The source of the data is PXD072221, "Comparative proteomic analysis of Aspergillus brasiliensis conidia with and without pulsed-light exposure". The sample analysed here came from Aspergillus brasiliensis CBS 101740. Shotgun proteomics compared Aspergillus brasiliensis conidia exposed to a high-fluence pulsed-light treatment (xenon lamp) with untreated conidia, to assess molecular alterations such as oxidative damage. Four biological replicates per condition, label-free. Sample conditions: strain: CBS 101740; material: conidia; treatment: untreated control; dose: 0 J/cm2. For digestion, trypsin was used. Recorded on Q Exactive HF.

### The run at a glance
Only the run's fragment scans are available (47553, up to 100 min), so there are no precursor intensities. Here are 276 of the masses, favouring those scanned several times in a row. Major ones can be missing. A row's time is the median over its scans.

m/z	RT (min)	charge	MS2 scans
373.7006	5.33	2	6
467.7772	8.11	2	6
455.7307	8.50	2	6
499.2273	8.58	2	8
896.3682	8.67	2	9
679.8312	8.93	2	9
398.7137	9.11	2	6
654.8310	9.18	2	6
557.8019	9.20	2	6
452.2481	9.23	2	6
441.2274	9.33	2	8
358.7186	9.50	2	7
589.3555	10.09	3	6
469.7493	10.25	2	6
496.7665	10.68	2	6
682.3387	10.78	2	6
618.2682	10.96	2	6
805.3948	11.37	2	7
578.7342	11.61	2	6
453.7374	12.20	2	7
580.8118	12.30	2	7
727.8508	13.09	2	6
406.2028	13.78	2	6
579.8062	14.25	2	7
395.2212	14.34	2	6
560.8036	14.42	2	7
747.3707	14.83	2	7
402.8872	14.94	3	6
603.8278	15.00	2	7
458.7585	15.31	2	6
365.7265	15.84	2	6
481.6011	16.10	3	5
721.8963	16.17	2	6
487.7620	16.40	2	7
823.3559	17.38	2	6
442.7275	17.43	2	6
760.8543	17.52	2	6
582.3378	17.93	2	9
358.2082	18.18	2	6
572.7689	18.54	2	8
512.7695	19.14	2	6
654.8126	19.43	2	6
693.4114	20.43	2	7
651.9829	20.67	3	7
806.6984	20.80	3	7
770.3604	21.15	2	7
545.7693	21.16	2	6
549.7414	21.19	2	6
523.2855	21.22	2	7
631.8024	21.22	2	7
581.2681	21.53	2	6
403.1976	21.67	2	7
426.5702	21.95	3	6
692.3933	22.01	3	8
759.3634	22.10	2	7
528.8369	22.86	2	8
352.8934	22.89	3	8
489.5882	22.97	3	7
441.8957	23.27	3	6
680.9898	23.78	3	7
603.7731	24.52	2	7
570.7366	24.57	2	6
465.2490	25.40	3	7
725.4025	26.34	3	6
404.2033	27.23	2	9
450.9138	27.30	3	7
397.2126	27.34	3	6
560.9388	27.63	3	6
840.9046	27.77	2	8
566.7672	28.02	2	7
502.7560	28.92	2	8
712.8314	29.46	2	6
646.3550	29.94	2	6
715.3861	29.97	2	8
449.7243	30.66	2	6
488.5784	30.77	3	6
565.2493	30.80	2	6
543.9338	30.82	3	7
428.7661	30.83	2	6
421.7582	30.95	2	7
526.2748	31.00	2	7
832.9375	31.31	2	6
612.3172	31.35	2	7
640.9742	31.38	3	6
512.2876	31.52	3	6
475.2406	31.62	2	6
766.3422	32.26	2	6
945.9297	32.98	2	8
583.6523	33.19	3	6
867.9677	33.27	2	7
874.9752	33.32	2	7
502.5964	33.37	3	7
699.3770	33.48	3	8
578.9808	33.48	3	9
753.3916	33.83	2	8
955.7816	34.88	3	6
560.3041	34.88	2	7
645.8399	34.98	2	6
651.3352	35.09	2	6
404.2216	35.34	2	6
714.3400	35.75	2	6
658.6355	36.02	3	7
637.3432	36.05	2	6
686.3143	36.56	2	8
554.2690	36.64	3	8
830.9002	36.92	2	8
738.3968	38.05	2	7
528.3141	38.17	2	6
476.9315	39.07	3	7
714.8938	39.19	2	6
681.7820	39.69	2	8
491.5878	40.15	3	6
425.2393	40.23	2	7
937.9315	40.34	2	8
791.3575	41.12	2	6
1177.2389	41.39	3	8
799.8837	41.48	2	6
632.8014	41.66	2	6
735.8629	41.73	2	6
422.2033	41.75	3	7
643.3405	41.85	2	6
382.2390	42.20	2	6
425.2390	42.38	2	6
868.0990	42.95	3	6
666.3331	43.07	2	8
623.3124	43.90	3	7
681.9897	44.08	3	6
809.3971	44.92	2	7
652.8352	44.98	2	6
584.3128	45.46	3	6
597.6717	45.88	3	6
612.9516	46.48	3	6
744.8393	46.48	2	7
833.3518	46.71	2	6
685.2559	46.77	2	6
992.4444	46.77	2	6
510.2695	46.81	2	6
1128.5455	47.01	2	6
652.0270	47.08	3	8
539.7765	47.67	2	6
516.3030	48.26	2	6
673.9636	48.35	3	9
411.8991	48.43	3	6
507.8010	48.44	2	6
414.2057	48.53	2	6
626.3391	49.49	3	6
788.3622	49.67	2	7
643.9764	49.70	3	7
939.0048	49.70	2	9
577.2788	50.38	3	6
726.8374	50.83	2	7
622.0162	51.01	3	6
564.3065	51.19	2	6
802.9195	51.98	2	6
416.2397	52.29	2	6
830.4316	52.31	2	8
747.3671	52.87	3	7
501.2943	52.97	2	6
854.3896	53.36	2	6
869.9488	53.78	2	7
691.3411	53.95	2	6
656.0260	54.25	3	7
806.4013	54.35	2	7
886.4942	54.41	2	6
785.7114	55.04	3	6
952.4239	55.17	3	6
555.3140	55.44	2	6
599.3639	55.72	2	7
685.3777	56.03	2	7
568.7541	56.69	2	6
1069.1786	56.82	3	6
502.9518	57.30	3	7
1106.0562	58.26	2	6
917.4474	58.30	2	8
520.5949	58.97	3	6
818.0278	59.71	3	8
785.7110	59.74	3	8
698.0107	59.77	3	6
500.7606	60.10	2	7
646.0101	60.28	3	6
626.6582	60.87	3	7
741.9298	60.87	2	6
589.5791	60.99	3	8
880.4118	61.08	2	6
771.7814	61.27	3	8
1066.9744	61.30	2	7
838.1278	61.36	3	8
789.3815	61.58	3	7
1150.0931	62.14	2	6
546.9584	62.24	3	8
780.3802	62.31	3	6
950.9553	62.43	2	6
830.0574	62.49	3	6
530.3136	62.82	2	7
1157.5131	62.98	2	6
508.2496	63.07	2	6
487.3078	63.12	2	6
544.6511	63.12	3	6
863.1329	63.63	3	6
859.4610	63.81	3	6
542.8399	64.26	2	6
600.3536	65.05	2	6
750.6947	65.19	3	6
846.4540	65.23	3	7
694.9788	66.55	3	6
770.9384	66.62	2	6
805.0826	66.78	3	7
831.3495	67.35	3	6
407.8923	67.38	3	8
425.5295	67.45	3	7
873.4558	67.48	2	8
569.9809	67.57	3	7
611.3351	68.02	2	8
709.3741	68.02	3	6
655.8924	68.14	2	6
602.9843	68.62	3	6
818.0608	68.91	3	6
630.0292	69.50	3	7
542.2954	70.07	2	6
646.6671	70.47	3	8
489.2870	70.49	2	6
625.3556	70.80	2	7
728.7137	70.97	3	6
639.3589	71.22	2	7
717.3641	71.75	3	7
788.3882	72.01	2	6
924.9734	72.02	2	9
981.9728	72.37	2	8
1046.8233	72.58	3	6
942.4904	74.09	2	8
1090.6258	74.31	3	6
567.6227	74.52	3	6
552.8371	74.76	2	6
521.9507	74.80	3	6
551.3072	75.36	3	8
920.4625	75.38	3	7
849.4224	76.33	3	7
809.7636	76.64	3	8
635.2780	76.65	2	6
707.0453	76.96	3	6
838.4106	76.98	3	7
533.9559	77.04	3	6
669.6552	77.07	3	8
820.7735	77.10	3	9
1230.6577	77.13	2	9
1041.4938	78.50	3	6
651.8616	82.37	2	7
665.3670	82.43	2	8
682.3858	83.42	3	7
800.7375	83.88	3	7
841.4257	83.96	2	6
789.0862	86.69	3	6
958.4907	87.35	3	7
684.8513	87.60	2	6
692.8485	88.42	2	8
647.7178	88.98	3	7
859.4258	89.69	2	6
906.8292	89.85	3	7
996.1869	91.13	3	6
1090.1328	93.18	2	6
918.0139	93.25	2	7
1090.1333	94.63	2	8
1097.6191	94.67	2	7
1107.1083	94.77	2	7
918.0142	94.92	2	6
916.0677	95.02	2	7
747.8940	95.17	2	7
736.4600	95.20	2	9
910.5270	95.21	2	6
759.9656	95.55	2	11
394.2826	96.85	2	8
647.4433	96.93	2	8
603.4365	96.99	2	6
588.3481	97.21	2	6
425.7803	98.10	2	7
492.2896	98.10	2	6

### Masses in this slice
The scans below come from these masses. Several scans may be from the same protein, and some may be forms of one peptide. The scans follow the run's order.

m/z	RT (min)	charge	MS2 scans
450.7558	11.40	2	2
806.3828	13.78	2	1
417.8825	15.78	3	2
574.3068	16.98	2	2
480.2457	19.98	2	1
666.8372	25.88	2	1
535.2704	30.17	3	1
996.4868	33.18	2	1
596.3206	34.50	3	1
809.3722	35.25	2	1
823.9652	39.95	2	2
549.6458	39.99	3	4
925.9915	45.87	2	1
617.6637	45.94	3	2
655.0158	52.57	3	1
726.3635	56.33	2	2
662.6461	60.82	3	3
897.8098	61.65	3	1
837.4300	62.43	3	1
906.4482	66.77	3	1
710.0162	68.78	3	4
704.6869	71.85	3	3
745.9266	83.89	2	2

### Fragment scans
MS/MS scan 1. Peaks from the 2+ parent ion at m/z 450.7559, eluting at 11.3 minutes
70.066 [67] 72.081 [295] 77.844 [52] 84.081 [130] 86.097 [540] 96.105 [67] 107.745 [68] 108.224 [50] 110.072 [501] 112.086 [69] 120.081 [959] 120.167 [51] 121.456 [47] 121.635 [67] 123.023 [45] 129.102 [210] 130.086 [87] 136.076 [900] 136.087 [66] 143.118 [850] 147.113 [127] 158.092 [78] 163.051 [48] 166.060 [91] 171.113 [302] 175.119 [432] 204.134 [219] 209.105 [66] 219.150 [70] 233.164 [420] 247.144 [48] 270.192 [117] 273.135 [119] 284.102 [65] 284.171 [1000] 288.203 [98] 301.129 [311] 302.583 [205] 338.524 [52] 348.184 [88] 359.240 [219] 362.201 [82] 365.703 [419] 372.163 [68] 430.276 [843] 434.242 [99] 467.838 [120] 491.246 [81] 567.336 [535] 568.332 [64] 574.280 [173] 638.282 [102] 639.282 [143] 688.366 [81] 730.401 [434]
Sequence: AVYHAALR, high
Source protein: Glucose-6-phosphate isomerase (ASPBRDRAFT_43188, A0A1L9UJF7)
What each peak is: 175.119 y1; 288.203 y2; 359.240 y3; 430.276 y4; 567.336 y5; 284.171 y5^2+; 730.401 y6; 365.703 y6^2+; 171.113 b2; 158.092 y1-17; 270.192 y2-18; 143.118 a2; 209.105 int. HA; 273.135 int. YH-28; 301.129 int. YH; 372.163 int. YHA; 72.081 imm. V; 86.097 imm. L/I; 110.072 imm. H; 112.086 imm. R-17; 136.076 imm. Y

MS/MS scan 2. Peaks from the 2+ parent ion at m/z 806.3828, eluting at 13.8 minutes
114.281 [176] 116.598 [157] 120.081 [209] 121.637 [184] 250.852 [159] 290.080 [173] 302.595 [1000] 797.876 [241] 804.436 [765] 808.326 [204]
Sequence: EC(cam)FQKDPQRFEK, low
Source protein: Glucose-6-phosphate isomerase (ASPBRDRAFT_43188, A0A1L9UJF7), if the peptide is right
What each peak is: 804.436 y6; 290.080 b2; 808.326 b6; 797.876 prec-17^2+; 120.081 imm. F

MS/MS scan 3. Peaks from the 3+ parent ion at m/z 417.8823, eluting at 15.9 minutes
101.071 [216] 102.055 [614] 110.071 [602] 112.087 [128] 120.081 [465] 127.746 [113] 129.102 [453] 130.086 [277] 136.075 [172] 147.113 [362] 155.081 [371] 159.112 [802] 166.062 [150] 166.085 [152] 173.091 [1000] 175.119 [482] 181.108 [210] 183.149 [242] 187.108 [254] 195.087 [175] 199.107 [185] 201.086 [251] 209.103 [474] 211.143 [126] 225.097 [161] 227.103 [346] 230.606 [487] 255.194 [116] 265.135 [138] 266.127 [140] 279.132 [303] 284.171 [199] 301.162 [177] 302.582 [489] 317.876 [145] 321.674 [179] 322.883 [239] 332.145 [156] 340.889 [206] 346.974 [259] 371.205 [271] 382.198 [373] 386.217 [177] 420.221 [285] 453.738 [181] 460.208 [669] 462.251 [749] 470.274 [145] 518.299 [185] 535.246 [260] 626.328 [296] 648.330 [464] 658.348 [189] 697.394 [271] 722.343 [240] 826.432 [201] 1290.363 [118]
Sequence: AEGAPENLVSHK, high
Source protein: Glucose-6-phosphate isomerase (ASPBRDRAFT_43188, A0A1L9UJF7)
What each peak is: 147.113 y1; 284.171 y2; 371.205 y3; 470.274 y4; 697.394 y6; 826.432 y7; 462.251 y8^2+; 201.086 b2; 129.102 y1-18; 130.086 y1-17; 453.738 y8-17^2+; 173.091 a2; 102.055 imm. E; 110.071 imm. H

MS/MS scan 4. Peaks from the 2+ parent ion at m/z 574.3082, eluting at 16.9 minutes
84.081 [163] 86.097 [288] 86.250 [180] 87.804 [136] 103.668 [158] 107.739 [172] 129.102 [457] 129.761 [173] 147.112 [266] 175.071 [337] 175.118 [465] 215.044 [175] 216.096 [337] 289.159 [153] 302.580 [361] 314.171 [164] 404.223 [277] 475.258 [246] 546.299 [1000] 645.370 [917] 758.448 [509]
Sequence: SSSQLVAATQR, high
Source protein: Nucleoprotein TPR/MLP1 domain-containing protein (ASPBRDRAFT_498567, A0A1L9UNR3)
What each peak is: 175.118 y1; 404.223 y3; 475.258 y4; 546.299 y5; 645.370 y6; 758.448 y7; 175.071 b2; 216.096 int. SQ; 86.097 imm. L/I

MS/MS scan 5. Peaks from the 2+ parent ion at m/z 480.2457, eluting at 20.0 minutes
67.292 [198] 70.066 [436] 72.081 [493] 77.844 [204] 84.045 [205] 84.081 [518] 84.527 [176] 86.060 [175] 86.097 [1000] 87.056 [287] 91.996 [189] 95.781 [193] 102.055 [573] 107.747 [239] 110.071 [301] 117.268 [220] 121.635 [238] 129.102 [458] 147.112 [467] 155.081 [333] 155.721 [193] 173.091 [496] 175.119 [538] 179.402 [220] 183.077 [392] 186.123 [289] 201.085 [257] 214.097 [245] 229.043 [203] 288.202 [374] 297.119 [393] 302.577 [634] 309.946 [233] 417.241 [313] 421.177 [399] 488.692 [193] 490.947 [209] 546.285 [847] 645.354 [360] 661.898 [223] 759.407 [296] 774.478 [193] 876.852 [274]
Sequence: EANVEELR, high
Source protein: Glucose-6-phosphate isomerase (ASPBRDRAFT_43188, A0A1L9UJF7)
What each peak is: 175.119 y1; 288.202 y2; 417.241 y3; 546.285 y4; 645.354 y5; 759.407 y6; 201.085 b2; 183.077 b2-18; 297.119 b3-18; 102.055 a1; 173.091 a2; 72.081 imm. V; 84.045 imm. E-18; 86.097 imm. L/I; 87.056 imm. N

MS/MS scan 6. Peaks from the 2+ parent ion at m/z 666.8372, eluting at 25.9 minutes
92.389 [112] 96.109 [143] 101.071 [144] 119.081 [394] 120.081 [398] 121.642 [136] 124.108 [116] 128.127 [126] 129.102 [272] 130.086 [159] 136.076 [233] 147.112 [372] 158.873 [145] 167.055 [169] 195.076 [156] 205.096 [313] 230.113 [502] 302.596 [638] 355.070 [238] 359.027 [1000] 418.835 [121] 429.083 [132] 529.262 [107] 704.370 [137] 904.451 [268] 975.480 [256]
Sequence: TQQAAEDLVETK, fairly high
Source protein: Nucleoprotein TPR/MLP1 domain-containing protein (ASPBRDRAFT_498567, A0A1L9UNR3)
What each peak is: 147.112 y1; 704.370 y6; 904.451 y8; 975.480 y9; 230.113 b2; 129.102 y1-18; 130.086 y1-17; 101.071 imm. Q

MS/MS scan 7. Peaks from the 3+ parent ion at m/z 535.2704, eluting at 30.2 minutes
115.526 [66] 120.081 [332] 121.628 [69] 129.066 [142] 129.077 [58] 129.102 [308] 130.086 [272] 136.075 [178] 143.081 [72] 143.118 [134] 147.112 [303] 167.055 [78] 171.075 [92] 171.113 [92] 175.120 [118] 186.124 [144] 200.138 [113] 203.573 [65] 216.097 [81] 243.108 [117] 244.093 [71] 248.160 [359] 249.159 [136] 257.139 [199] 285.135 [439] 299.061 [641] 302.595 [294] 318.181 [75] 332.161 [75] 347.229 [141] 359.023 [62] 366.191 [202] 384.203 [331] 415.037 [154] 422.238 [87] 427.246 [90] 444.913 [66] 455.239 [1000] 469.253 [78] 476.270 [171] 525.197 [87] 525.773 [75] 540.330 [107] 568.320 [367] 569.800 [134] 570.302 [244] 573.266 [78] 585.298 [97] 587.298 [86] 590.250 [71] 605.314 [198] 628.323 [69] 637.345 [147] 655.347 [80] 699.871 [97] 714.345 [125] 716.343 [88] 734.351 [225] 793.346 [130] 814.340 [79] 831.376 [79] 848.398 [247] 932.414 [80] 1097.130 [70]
Sequence: HFVALSTNEEEVTK, high
Source protein: Glucose-6-phosphate isomerase (ASPBRDRAFT_43188, A0A1L9UJF7)
What each peak is: 147.112 y1; 248.160 y2; 347.229 y3; 476.270 y4; 605.314 y5; 734.351 y6; 848.398 y7; 285.135 b2; 384.203 b3; 455.239 b4; 568.320 b5; 655.347 b6; 129.102 y1-18; 130.086 y1-17; 587.298 y5-18; 716.343 y6-18; 831.376 y7-17; 932.414 y8-17; 366.191 b3-18; 637.345 b6-18; 257.139 a2; 427.246 a4; 540.330 a5; 143.118 int. VA-28; 171.113 int. VA; 216.097 int. TN; 244.093 int. NE; 318.181 int. FVA; 120.081 imm. F

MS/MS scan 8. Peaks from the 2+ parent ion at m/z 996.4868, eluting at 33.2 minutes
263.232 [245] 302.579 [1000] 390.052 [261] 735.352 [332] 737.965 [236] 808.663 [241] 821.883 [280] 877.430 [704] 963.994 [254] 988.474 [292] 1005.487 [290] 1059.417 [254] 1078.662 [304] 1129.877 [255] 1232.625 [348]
Sequence: ELSTAEQNLQAANSASASAK isolated at M+1, low
Source protein: Nucleoprotein TPR/MLP1 domain-containing protein (ASPBRDRAFT_498567, A0A1L9UNR3), if the peptide is right
What each peak is: 735.352 y8; 877.430 y10; 1005.487 y11; 1232.625 y13; 988.474 y11-17

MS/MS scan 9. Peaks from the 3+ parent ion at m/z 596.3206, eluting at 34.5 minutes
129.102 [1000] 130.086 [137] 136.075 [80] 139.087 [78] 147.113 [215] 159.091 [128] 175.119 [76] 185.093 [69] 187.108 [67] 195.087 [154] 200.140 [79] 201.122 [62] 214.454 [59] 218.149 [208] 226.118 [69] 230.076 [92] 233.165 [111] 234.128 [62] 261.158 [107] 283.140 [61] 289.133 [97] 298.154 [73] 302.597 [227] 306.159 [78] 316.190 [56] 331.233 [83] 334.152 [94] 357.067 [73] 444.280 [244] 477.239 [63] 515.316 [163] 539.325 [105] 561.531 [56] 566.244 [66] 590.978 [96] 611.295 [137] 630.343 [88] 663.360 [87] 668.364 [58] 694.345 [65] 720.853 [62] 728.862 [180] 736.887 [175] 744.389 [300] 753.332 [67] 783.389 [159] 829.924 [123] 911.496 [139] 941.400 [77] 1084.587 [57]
Sequence: unidentified

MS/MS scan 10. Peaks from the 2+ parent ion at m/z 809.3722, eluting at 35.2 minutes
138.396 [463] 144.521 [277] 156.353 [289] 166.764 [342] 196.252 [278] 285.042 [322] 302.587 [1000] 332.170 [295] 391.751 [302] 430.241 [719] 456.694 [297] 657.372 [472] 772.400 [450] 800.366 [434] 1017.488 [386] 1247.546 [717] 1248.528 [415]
Sequence: QEIDDSSADLNPTGR, fairly high
Source protein: Nucleoprotein TPR/MLP1 domain-containing protein (ASPBRDRAFT_498567, A0A1L9UNR3)
What each peak is: 430.241 y4; 657.372 y6; 772.400 y7; 1017.488 y10; 1247.546 y12; 800.366 prec-18^2+

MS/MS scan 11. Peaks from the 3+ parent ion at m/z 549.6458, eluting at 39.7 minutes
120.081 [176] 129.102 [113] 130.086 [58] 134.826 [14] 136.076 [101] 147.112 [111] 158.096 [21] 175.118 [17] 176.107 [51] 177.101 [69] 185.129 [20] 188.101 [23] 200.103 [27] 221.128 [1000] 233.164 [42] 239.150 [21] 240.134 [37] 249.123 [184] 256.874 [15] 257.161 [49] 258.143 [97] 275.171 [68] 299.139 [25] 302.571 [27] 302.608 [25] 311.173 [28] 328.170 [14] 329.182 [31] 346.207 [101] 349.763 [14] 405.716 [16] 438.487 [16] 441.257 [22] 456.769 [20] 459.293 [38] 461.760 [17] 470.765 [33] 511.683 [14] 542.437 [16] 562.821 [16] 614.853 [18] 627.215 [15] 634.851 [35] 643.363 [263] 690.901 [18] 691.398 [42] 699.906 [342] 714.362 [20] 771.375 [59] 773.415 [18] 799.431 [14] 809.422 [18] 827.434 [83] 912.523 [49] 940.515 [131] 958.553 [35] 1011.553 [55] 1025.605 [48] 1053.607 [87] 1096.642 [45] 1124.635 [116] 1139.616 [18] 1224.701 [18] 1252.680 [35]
Sequence: TFLGNRPTTSILAQK, high
Source protein: Glucose-6-phosphate isomerase (ASPBRDRAFT_43188, A0A1L9UJF7)
What each peak is: 147.112 y1; 275.171 y2; 346.207 y3; 459.293 y4; 958.553 y9; 614.853 y11^2+; 643.363 y12^2+; 699.906 y13^2+; 249.123 b2; 129.102 y1-18; 130.086 y1-17; 257.161 y2-18; 258.143 y2-17; 329.182 y3-17; 1096.642 y10-18; 634.851 y12-17^2+; 690.901 y13-18^2+; 691.398 y13-17^2+; 221.128 a2; 185.129 int. LA; 200.103 int. AQ; 328.170 int. GNR; 441.257 int. LGNR; 120.081 imm. F

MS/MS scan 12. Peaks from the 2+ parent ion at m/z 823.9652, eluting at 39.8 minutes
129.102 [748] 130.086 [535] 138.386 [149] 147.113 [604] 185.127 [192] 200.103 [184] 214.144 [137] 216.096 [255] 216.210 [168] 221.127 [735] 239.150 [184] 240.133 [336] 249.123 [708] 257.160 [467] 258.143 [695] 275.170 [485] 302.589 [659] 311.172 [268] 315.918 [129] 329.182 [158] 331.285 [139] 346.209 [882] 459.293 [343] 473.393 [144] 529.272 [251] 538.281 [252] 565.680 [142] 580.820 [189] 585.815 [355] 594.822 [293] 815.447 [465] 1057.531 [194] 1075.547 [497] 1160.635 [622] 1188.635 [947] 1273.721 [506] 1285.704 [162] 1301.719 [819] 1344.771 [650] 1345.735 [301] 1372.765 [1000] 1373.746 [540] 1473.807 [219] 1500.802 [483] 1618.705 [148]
Same neutral mass as scan 11, in a different charge state and at about the same time. The peaks in common include that scan's b2, y1, y2, y3 and y4.
Sequence: TFLGNRPTTSILAQK, high
Source protein: Glucose-6-phosphate isomerase (ASPBRDRAFT_43188, A0A1L9UJF7)
What each peak is: 147.113 y1; 275.170 y2; 346.209 y3; 459.293 y4; 1285.704 y12; 249.123 b2; 1075.547 b10; 538.281 b10^2+; 1188.635 b11; 594.822 b11^2+; 1301.719 b12; 1372.765 b13; 1500.802 b14; 129.102 y1-18; 130.086 y1-17; 257.160 y2-18; 258.143 y2-17; 329.182 y3-17; 1057.531 b10-18; 529.272 b10-18^2+; 585.815 b11-18^2+; 221.127 a2; 1160.635 a11; 1273.721 a12; 815.447 prec-17^2+; 185.127 int. LA; 200.103 int. AQ

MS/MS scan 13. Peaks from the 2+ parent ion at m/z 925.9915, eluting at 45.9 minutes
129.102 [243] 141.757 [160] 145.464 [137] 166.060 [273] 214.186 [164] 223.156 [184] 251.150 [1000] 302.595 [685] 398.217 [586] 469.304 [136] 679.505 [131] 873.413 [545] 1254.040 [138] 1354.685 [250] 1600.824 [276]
Sequence: LHFVSNIDGTHVAEALK, low
Source protein: Glucose-6-phosphate isomerase (ASPBRDRAFT_43188, A0A1L9UJF7), if the peptide is right
What each peak is: 1354.685 y13; 1600.824 y15; 251.150 b2; 398.217 b3; 129.102 y1-18; 223.156 a2

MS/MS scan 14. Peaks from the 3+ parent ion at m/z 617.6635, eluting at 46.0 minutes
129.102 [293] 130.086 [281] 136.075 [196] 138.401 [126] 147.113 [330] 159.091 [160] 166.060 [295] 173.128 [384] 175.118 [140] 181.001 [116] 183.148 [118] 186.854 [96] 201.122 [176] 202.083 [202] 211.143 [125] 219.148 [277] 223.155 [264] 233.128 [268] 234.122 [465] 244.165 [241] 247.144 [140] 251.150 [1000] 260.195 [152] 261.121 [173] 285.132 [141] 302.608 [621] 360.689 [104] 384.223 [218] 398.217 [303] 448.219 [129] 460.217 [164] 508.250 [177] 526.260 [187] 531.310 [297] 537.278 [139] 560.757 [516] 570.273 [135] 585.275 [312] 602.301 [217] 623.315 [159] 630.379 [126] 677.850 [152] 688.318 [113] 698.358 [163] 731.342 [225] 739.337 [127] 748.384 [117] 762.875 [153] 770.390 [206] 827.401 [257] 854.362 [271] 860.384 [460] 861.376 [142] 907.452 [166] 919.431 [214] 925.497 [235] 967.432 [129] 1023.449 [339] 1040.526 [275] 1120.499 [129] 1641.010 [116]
Sequence: LHFVSNIDGTHVAEALK, high
Source protein: Glucose-6-phosphate isomerase (ASPBRDRAFT_43188, A0A1L9UJF7)
What each peak is: 147.113 y1; 260.195 y2; 531.310 y5; 630.379 y6; 384.223 y7^2+; 925.497 y9; 1040.526 y10; 677.850 y13^2+; 251.150 b2; 398.217 b3; 698.358 b6; 129.102 y1-18; 130.086 y1-17; 602.301 b11-18^2+; 223.155 a2; 448.219 int. FVSN

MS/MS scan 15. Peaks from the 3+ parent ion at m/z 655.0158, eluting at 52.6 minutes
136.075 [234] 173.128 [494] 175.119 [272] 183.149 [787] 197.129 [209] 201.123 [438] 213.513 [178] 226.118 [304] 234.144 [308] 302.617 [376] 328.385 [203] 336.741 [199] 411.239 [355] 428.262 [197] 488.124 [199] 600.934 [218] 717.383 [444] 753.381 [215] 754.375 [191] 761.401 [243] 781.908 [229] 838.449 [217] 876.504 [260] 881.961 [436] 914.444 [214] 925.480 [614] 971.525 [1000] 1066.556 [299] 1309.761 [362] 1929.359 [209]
Sequence: ISSLEASNRDTLSLLESK, fairly high
Source protein: Nucleoprotein TPR/MLP1 domain-containing protein (ASPBRDRAFT_498567, A0A1L9UNR3)
What each peak is: 234.144 y2; 717.383 y13^2+; 781.908 y14^2+; 838.449 y15^2+; 881.961 y16^2+; 925.480 y17^2+; 201.123 b2; 173.128 a2

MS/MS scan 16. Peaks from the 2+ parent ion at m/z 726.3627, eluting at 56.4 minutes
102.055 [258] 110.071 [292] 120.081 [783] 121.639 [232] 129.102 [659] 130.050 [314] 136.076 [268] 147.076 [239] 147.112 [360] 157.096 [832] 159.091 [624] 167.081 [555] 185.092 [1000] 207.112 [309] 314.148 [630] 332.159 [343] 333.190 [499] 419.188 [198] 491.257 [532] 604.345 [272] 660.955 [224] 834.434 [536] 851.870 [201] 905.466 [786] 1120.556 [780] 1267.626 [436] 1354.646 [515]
Sequence: PSFSQATELSAWK, high
Source protein: Glucose-6-phosphate isomerase (ASPBRDRAFT_43188, A0A1L9UJF7)
What each peak is: 147.112 y1; 333.190 y2; 491.257 y4; 604.345 y5; 834.434 y7; 905.466 y8; 1120.556 y10; 1267.626 y11; 1354.646 y12; 185.092 b2; 332.159 b3; 419.188 b4; 129.102 y1-18; 167.081 b2-18; 314.148 b3-18; 157.096 a2; 102.055 imm. E; 120.081 imm. F; 159.091 imm. W

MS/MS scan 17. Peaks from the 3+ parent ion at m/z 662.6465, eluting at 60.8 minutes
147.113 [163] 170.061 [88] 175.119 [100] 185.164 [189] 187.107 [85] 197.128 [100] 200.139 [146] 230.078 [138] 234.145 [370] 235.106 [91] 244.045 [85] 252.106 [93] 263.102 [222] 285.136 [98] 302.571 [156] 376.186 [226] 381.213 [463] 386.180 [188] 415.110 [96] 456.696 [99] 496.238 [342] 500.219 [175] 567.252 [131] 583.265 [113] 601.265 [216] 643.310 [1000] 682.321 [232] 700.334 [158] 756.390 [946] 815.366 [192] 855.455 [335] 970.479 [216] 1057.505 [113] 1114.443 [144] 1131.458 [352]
Sequence: TFHNTVDNSDVLFDFSK, high
Source protein: Glucose-6-phosphate isomerase (ASPBRDRAFT_43188, A0A1L9UJF7)
What each peak is: 147.113 y1; 234.145 y2; 381.213 y3; 496.238 y4; 643.310 y5; 756.390 y6; 855.455 y7; 970.479 y8; 1057.505 y9; 386.180 b3; 500.219 b4; 601.265 b5; 700.334 b6; 815.366 b7; 1131.458 b10; 583.265 b5-18; 682.321 b6-18; 456.696 b8-17^2+; 1114.443 b10-17; 230.078 int. DN; 235.106 int. FS; 252.106 int. HN; 263.102 int. FD; 376.186 int. LFD

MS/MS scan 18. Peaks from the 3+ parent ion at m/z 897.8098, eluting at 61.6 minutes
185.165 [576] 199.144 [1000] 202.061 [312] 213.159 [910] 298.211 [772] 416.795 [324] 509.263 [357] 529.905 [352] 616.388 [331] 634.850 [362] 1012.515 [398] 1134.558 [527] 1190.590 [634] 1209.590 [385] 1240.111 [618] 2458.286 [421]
Sequence: VLVLENAILKEGETTYDREELEK, low
Source protein: Nucleoprotein TPR/MLP1 domain-containing protein (ASPBRDRAFT_498567, A0A1L9UNR3), if the peptide is right
What each peak is: 1012.515 y17^2+; 1190.590 y20^2+; 1240.111 y21^2+; 213.159 b2; 185.165 a2; 298.211 int. AIL

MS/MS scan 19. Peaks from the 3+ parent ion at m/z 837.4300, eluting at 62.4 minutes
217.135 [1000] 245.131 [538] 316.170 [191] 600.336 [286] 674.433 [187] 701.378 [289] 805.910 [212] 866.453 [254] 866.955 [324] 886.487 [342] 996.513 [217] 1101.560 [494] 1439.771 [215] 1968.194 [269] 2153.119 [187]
Sequence: MLASN(deam)FLAQSEALM(ox)VGKTPEQVK isolated at M+1, medium; alternatively MLASNFLAQSEALM(ox)VGKTPEQVK isolated at M+2, very low
Either deamidation, or the instrument picked a heavier isotope.
Source protein: Glucose-6-phosphate isomerase (ASPBRDRAFT_43188, A0A1L9UJF7)
What each peak is under the best match: 600.336 y5; 701.378 y6; 886.487 y8; 866.453 y16^2+; 996.513 y18^2+; 245.131 b2; 316.170 b3; 217.135 a2; 866.955 y16^2+ isotope

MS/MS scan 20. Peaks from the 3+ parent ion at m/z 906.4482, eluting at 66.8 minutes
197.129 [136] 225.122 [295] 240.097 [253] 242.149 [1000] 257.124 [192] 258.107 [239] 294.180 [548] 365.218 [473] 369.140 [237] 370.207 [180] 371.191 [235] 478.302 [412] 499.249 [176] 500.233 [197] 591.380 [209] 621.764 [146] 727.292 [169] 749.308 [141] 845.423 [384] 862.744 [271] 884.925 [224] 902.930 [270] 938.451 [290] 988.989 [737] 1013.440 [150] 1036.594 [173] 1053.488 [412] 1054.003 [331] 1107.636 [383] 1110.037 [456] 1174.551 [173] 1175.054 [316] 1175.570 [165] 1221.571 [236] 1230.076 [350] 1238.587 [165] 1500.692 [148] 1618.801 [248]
Sequence: IQQELETADAGSDHDASTSGLLLAFK, high
Source protein: Glucose-6-phosphate isomerase (ASPBRDRAFT_43188, A0A1L9UJF7)
What each peak is: 294.180 y2; 365.218 y3; 478.302 y4; 591.380 y5; 1036.594 y10; 1107.636 y11; 1618.801 y16; 845.423 y17^2+; 902.930 y18^2+; 938.451 y19^2+; 988.989 y20^2+; 1053.488 y21^2+; 1110.037 y22^2+; 1174.551 y23^2+; 1238.587 y24^2+; 242.149 b2; 370.207 b3; 499.249 b4; 1230.076 y24-17^2+; 225.122 b2-17; 240.097 int. QE-18; 257.124 int. QQ; 258.107 int. QE; 371.191 int. QEL; 500.233 int. QELE; 1175.054 y23^2+ isotope

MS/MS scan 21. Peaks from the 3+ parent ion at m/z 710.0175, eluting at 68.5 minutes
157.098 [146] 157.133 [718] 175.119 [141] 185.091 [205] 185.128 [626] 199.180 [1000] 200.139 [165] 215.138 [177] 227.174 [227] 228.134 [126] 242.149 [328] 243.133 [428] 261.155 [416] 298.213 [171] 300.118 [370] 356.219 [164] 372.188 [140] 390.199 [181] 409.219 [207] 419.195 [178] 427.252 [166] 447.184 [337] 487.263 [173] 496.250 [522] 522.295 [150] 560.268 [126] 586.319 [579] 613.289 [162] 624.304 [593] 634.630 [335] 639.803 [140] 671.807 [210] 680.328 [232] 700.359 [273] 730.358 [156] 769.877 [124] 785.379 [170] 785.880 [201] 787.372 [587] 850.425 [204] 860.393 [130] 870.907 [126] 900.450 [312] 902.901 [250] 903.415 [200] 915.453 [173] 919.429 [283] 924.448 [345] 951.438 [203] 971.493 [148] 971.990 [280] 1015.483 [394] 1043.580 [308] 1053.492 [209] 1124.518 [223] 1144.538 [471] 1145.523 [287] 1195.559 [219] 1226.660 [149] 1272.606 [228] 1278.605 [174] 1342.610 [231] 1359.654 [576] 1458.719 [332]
Sequence: LIPSDFIM(ox)AAESHNPVEGGK, high
Source protein: Glucose-6-phosphate isomerase (ASPBRDRAFT_43188, A0A1L9UJF7)
What each peak is: 261.155 y3; 390.199 y4; 586.319 y6; 700.359 y7; 924.448 y9; 1053.492 y10; 1124.518 y11; 1195.559 y12; 1342.610 y13; 671.807 y13^2+; 902.901 y17^2+; 951.438 y18^2+; 634.630 y18^3+; 227.174 b2; 372.188 y4-18; 1278.605 y13-64; 639.803 y13-64^2+; 870.907 y17-64^2+; 915.453 b8-18; 199.180 a2; 300.118 int. PSD; 447.184 int. PSDF; 560.268 int. PSDFI
Likely co-fragmented peptide: ALLELQVSKEDLYQSFSR (3+, m/z 709.38): 175.119 y1; 185.128 b2; 298.213 b3; 409.219 y3; 427.252 b4; 496.250 y4; 624.304 y5; 787.372 y6; 900.450 y7; 1015.483 y8; 1226.660 b11; 1359.654 y11; 1458.719 y12

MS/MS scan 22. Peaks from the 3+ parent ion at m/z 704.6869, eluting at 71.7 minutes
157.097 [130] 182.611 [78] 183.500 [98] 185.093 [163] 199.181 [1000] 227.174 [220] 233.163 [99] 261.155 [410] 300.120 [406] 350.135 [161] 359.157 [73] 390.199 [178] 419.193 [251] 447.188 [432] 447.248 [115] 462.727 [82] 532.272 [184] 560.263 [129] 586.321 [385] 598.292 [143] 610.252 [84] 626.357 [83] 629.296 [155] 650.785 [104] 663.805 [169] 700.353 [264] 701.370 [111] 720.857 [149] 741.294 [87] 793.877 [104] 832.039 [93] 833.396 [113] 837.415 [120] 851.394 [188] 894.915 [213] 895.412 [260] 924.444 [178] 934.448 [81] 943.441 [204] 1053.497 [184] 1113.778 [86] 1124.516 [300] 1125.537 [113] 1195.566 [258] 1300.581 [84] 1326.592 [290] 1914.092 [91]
Against scan 21, this peptide measures about 15.99 Da lighter. The peaks in common include scan 21's y3, y4, y6, y7, y9, y10, y11 and y12. Moved by the same mass, divided by the ion's charge: that scan's y13 to 1326.592, y13^2+ to 663.805, y17^2+ to 894.915, y18^2+ to 943.441, y18^3+ to 629.296.
Sequence: LIPSDFIMAAESHNPVEGGK, high
Source protein: Glucose-6-phosphate isomerase (ASPBRDRAFT_43188, A0A1L9UJF7)
What each peak is: 261.155 y3; 390.199 y4; 586.321 y6; 700.353 y7; 837.415 y8; 924.444 y9; 462.727 y9^2+; 1053.497 y10; 1124.516 y11; 1195.566 y12; 598.292 y12^2+; 1326.592 y13; 663.805 y13^2+; 793.877 y15^2+; 851.394 y16^2+; 894.915 y17^2+; 943.441 y18^2+; 629.296 y18^3+; 227.174 b2; 934.448 y18-18^2+; 199.181 a2; 157.097 int. PS-28; 185.093 int. PS; 300.120 int. PSD; 350.135 int. SDF; 359.157 int. AAES; 447.188 int. PSDF; 895.412 y17^2+ isotope

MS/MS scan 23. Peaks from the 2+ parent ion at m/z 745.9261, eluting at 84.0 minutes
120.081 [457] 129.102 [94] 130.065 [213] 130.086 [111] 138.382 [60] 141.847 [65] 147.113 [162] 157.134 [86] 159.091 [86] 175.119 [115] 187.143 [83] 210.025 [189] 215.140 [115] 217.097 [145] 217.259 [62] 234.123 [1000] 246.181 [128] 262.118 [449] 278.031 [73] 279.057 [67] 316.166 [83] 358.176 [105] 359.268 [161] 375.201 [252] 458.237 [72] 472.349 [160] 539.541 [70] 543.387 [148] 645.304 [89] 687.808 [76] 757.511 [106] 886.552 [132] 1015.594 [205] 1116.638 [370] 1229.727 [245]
Sequence: NFLTEETLALLVK, high
Source protein: Glucose-6-phosphate isomerase (ASPBRDRAFT_43188, A0A1L9UJF7)
What each peak is: 147.113 y1; 246.181 y2; 359.268 y3; 472.349 y4; 543.387 y5; 757.511 y7; 886.552 y8; 1015.594 y9; 1116.638 y10; 1229.727 y11; 262.118 b2; 375.201 b3; 129.102 y1-18; 130.086 y1-17; 358.176 b3-17; 458.237 b4-18; 234.123 a2; 187.143 int. LT-28; 215.140 int. LT; 120.081 imm. F

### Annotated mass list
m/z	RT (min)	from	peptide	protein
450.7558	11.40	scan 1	AVYHAALR	Glucose-6-phosphate isomerase (A0A1L9UJF7)
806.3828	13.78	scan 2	EC(cam)FQKDPQRFEK (uncertain)	Glucose-6-phosphate isomerase (A0A1L9UJF7), if the peptide is right
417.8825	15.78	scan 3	AEGAPENLVSHK	Glucose-6-phosphate isomerase (A0A1L9UJF7)
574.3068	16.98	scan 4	SSSQLVAATQR	Nucleoprotein TPR/MLP1 domain-containing protein (A0A1L9UNR3)
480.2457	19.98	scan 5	EANVEELR	Glucose-6-phosphate isomerase (A0A1L9UJF7)
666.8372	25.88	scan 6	TQQAAEDLVETK	Nucleoprotein TPR/MLP1 domain-containing protein (A0A1L9UNR3)
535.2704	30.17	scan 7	HFVALSTNEEEVTK	Glucose-6-phosphate isomerase (A0A1L9UJF7)
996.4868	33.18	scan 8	ELSTAEQNLQAANSASASAK isolated at M+1 (uncertain)	Nucleoprotein TPR/MLP1 domain-containing protein (A0A1L9UNR3), if the peptide is right
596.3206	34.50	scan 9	unassigned	-
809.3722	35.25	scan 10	QEIDDSSADLNPTGR	Nucleoprotein TPR/MLP1 domain-containing protein (A0A1L9UNR3)
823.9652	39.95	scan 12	TFLGNRPTTSILAQK	Glucose-6-phosphate isomerase (A0A1L9UJF7)
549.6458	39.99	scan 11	TFLGNRPTTSILAQK	Glucose-6-phosphate isomerase (A0A1L9UJF7)
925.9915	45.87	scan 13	LHFVSNIDGTHVAEALK (uncertain)	Glucose-6-phosphate isomerase (A0A1L9UJF7), if the peptide is right
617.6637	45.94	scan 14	LHFVSNIDGTHVAEALK	Glucose-6-phosphate isomerase (A0A1L9UJF7)
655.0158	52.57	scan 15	ISSLEASNRDTLSLLESK	Nucleoprotein TPR/MLP1 domain-containing protein (A0A1L9UNR3)
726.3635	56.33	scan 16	PSFSQATELSAWK	Glucose-6-phosphate isomerase (A0A1L9UJF7)
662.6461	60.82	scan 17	TFHNTVDNSDVLFDFSK	Glucose-6-phosphate isomerase (A0A1L9UJF7)
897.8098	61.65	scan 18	VLVLENAILKEGETTYDREELEK (uncertain)	Nucleoprotein TPR/MLP1 domain-containing protein (A0A1L9UNR3), if the peptide is right
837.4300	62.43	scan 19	MLASN(deam)FLAQSEALM(ox)VGKTPEQVK isolated at M+1 (uncertain)	Glucose-6-phosphate isomerase (A0A1L9UJF7)
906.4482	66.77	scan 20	IQQELETADAGSDHDASTSGLLLAFK	Glucose-6-phosphate isomerase (A0A1L9UJF7)
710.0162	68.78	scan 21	LIPSDFIM(ox)AAESHNPVEGGK	Glucose-6-phosphate isomerase (A0A1L9UJF7)
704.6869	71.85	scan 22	LIPSDFIMAAESHNPVEGGK	Glucose-6-phosphate isomerase (A0A1L9UJF7)
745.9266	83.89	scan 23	NFLTEETLALLVK	Glucose-6-phosphate isomerase (A0A1L9UJF7)

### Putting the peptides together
- Scans 1, 3, 5, 7, 11, 12, 14, 16, 17, 19, 20, 21, 22 and 23: 12 peptides of Glucose-6-phosphate isomerase (ASPBRDRAFT_43188, A0A1L9UJF7). These scans cover residues 2-14, 46-75, 79-86, 102-109, 186-202, 247-260, 406-425, 429-478 and 522-547 of its 553 residues. Scans 2 and 13 may belong here too.
- Scans 4, 6, 10 and 15: 4 peptides of Nucleoprotein TPR/MLP1 domain-containing protein (ASPBRDRAFT_498567, A0A1L9UNR3). These scans cover residues 132-149, 543-557, 727-737 and 773-784 of its 910 residues. Scans 8 and 18 may belong here too.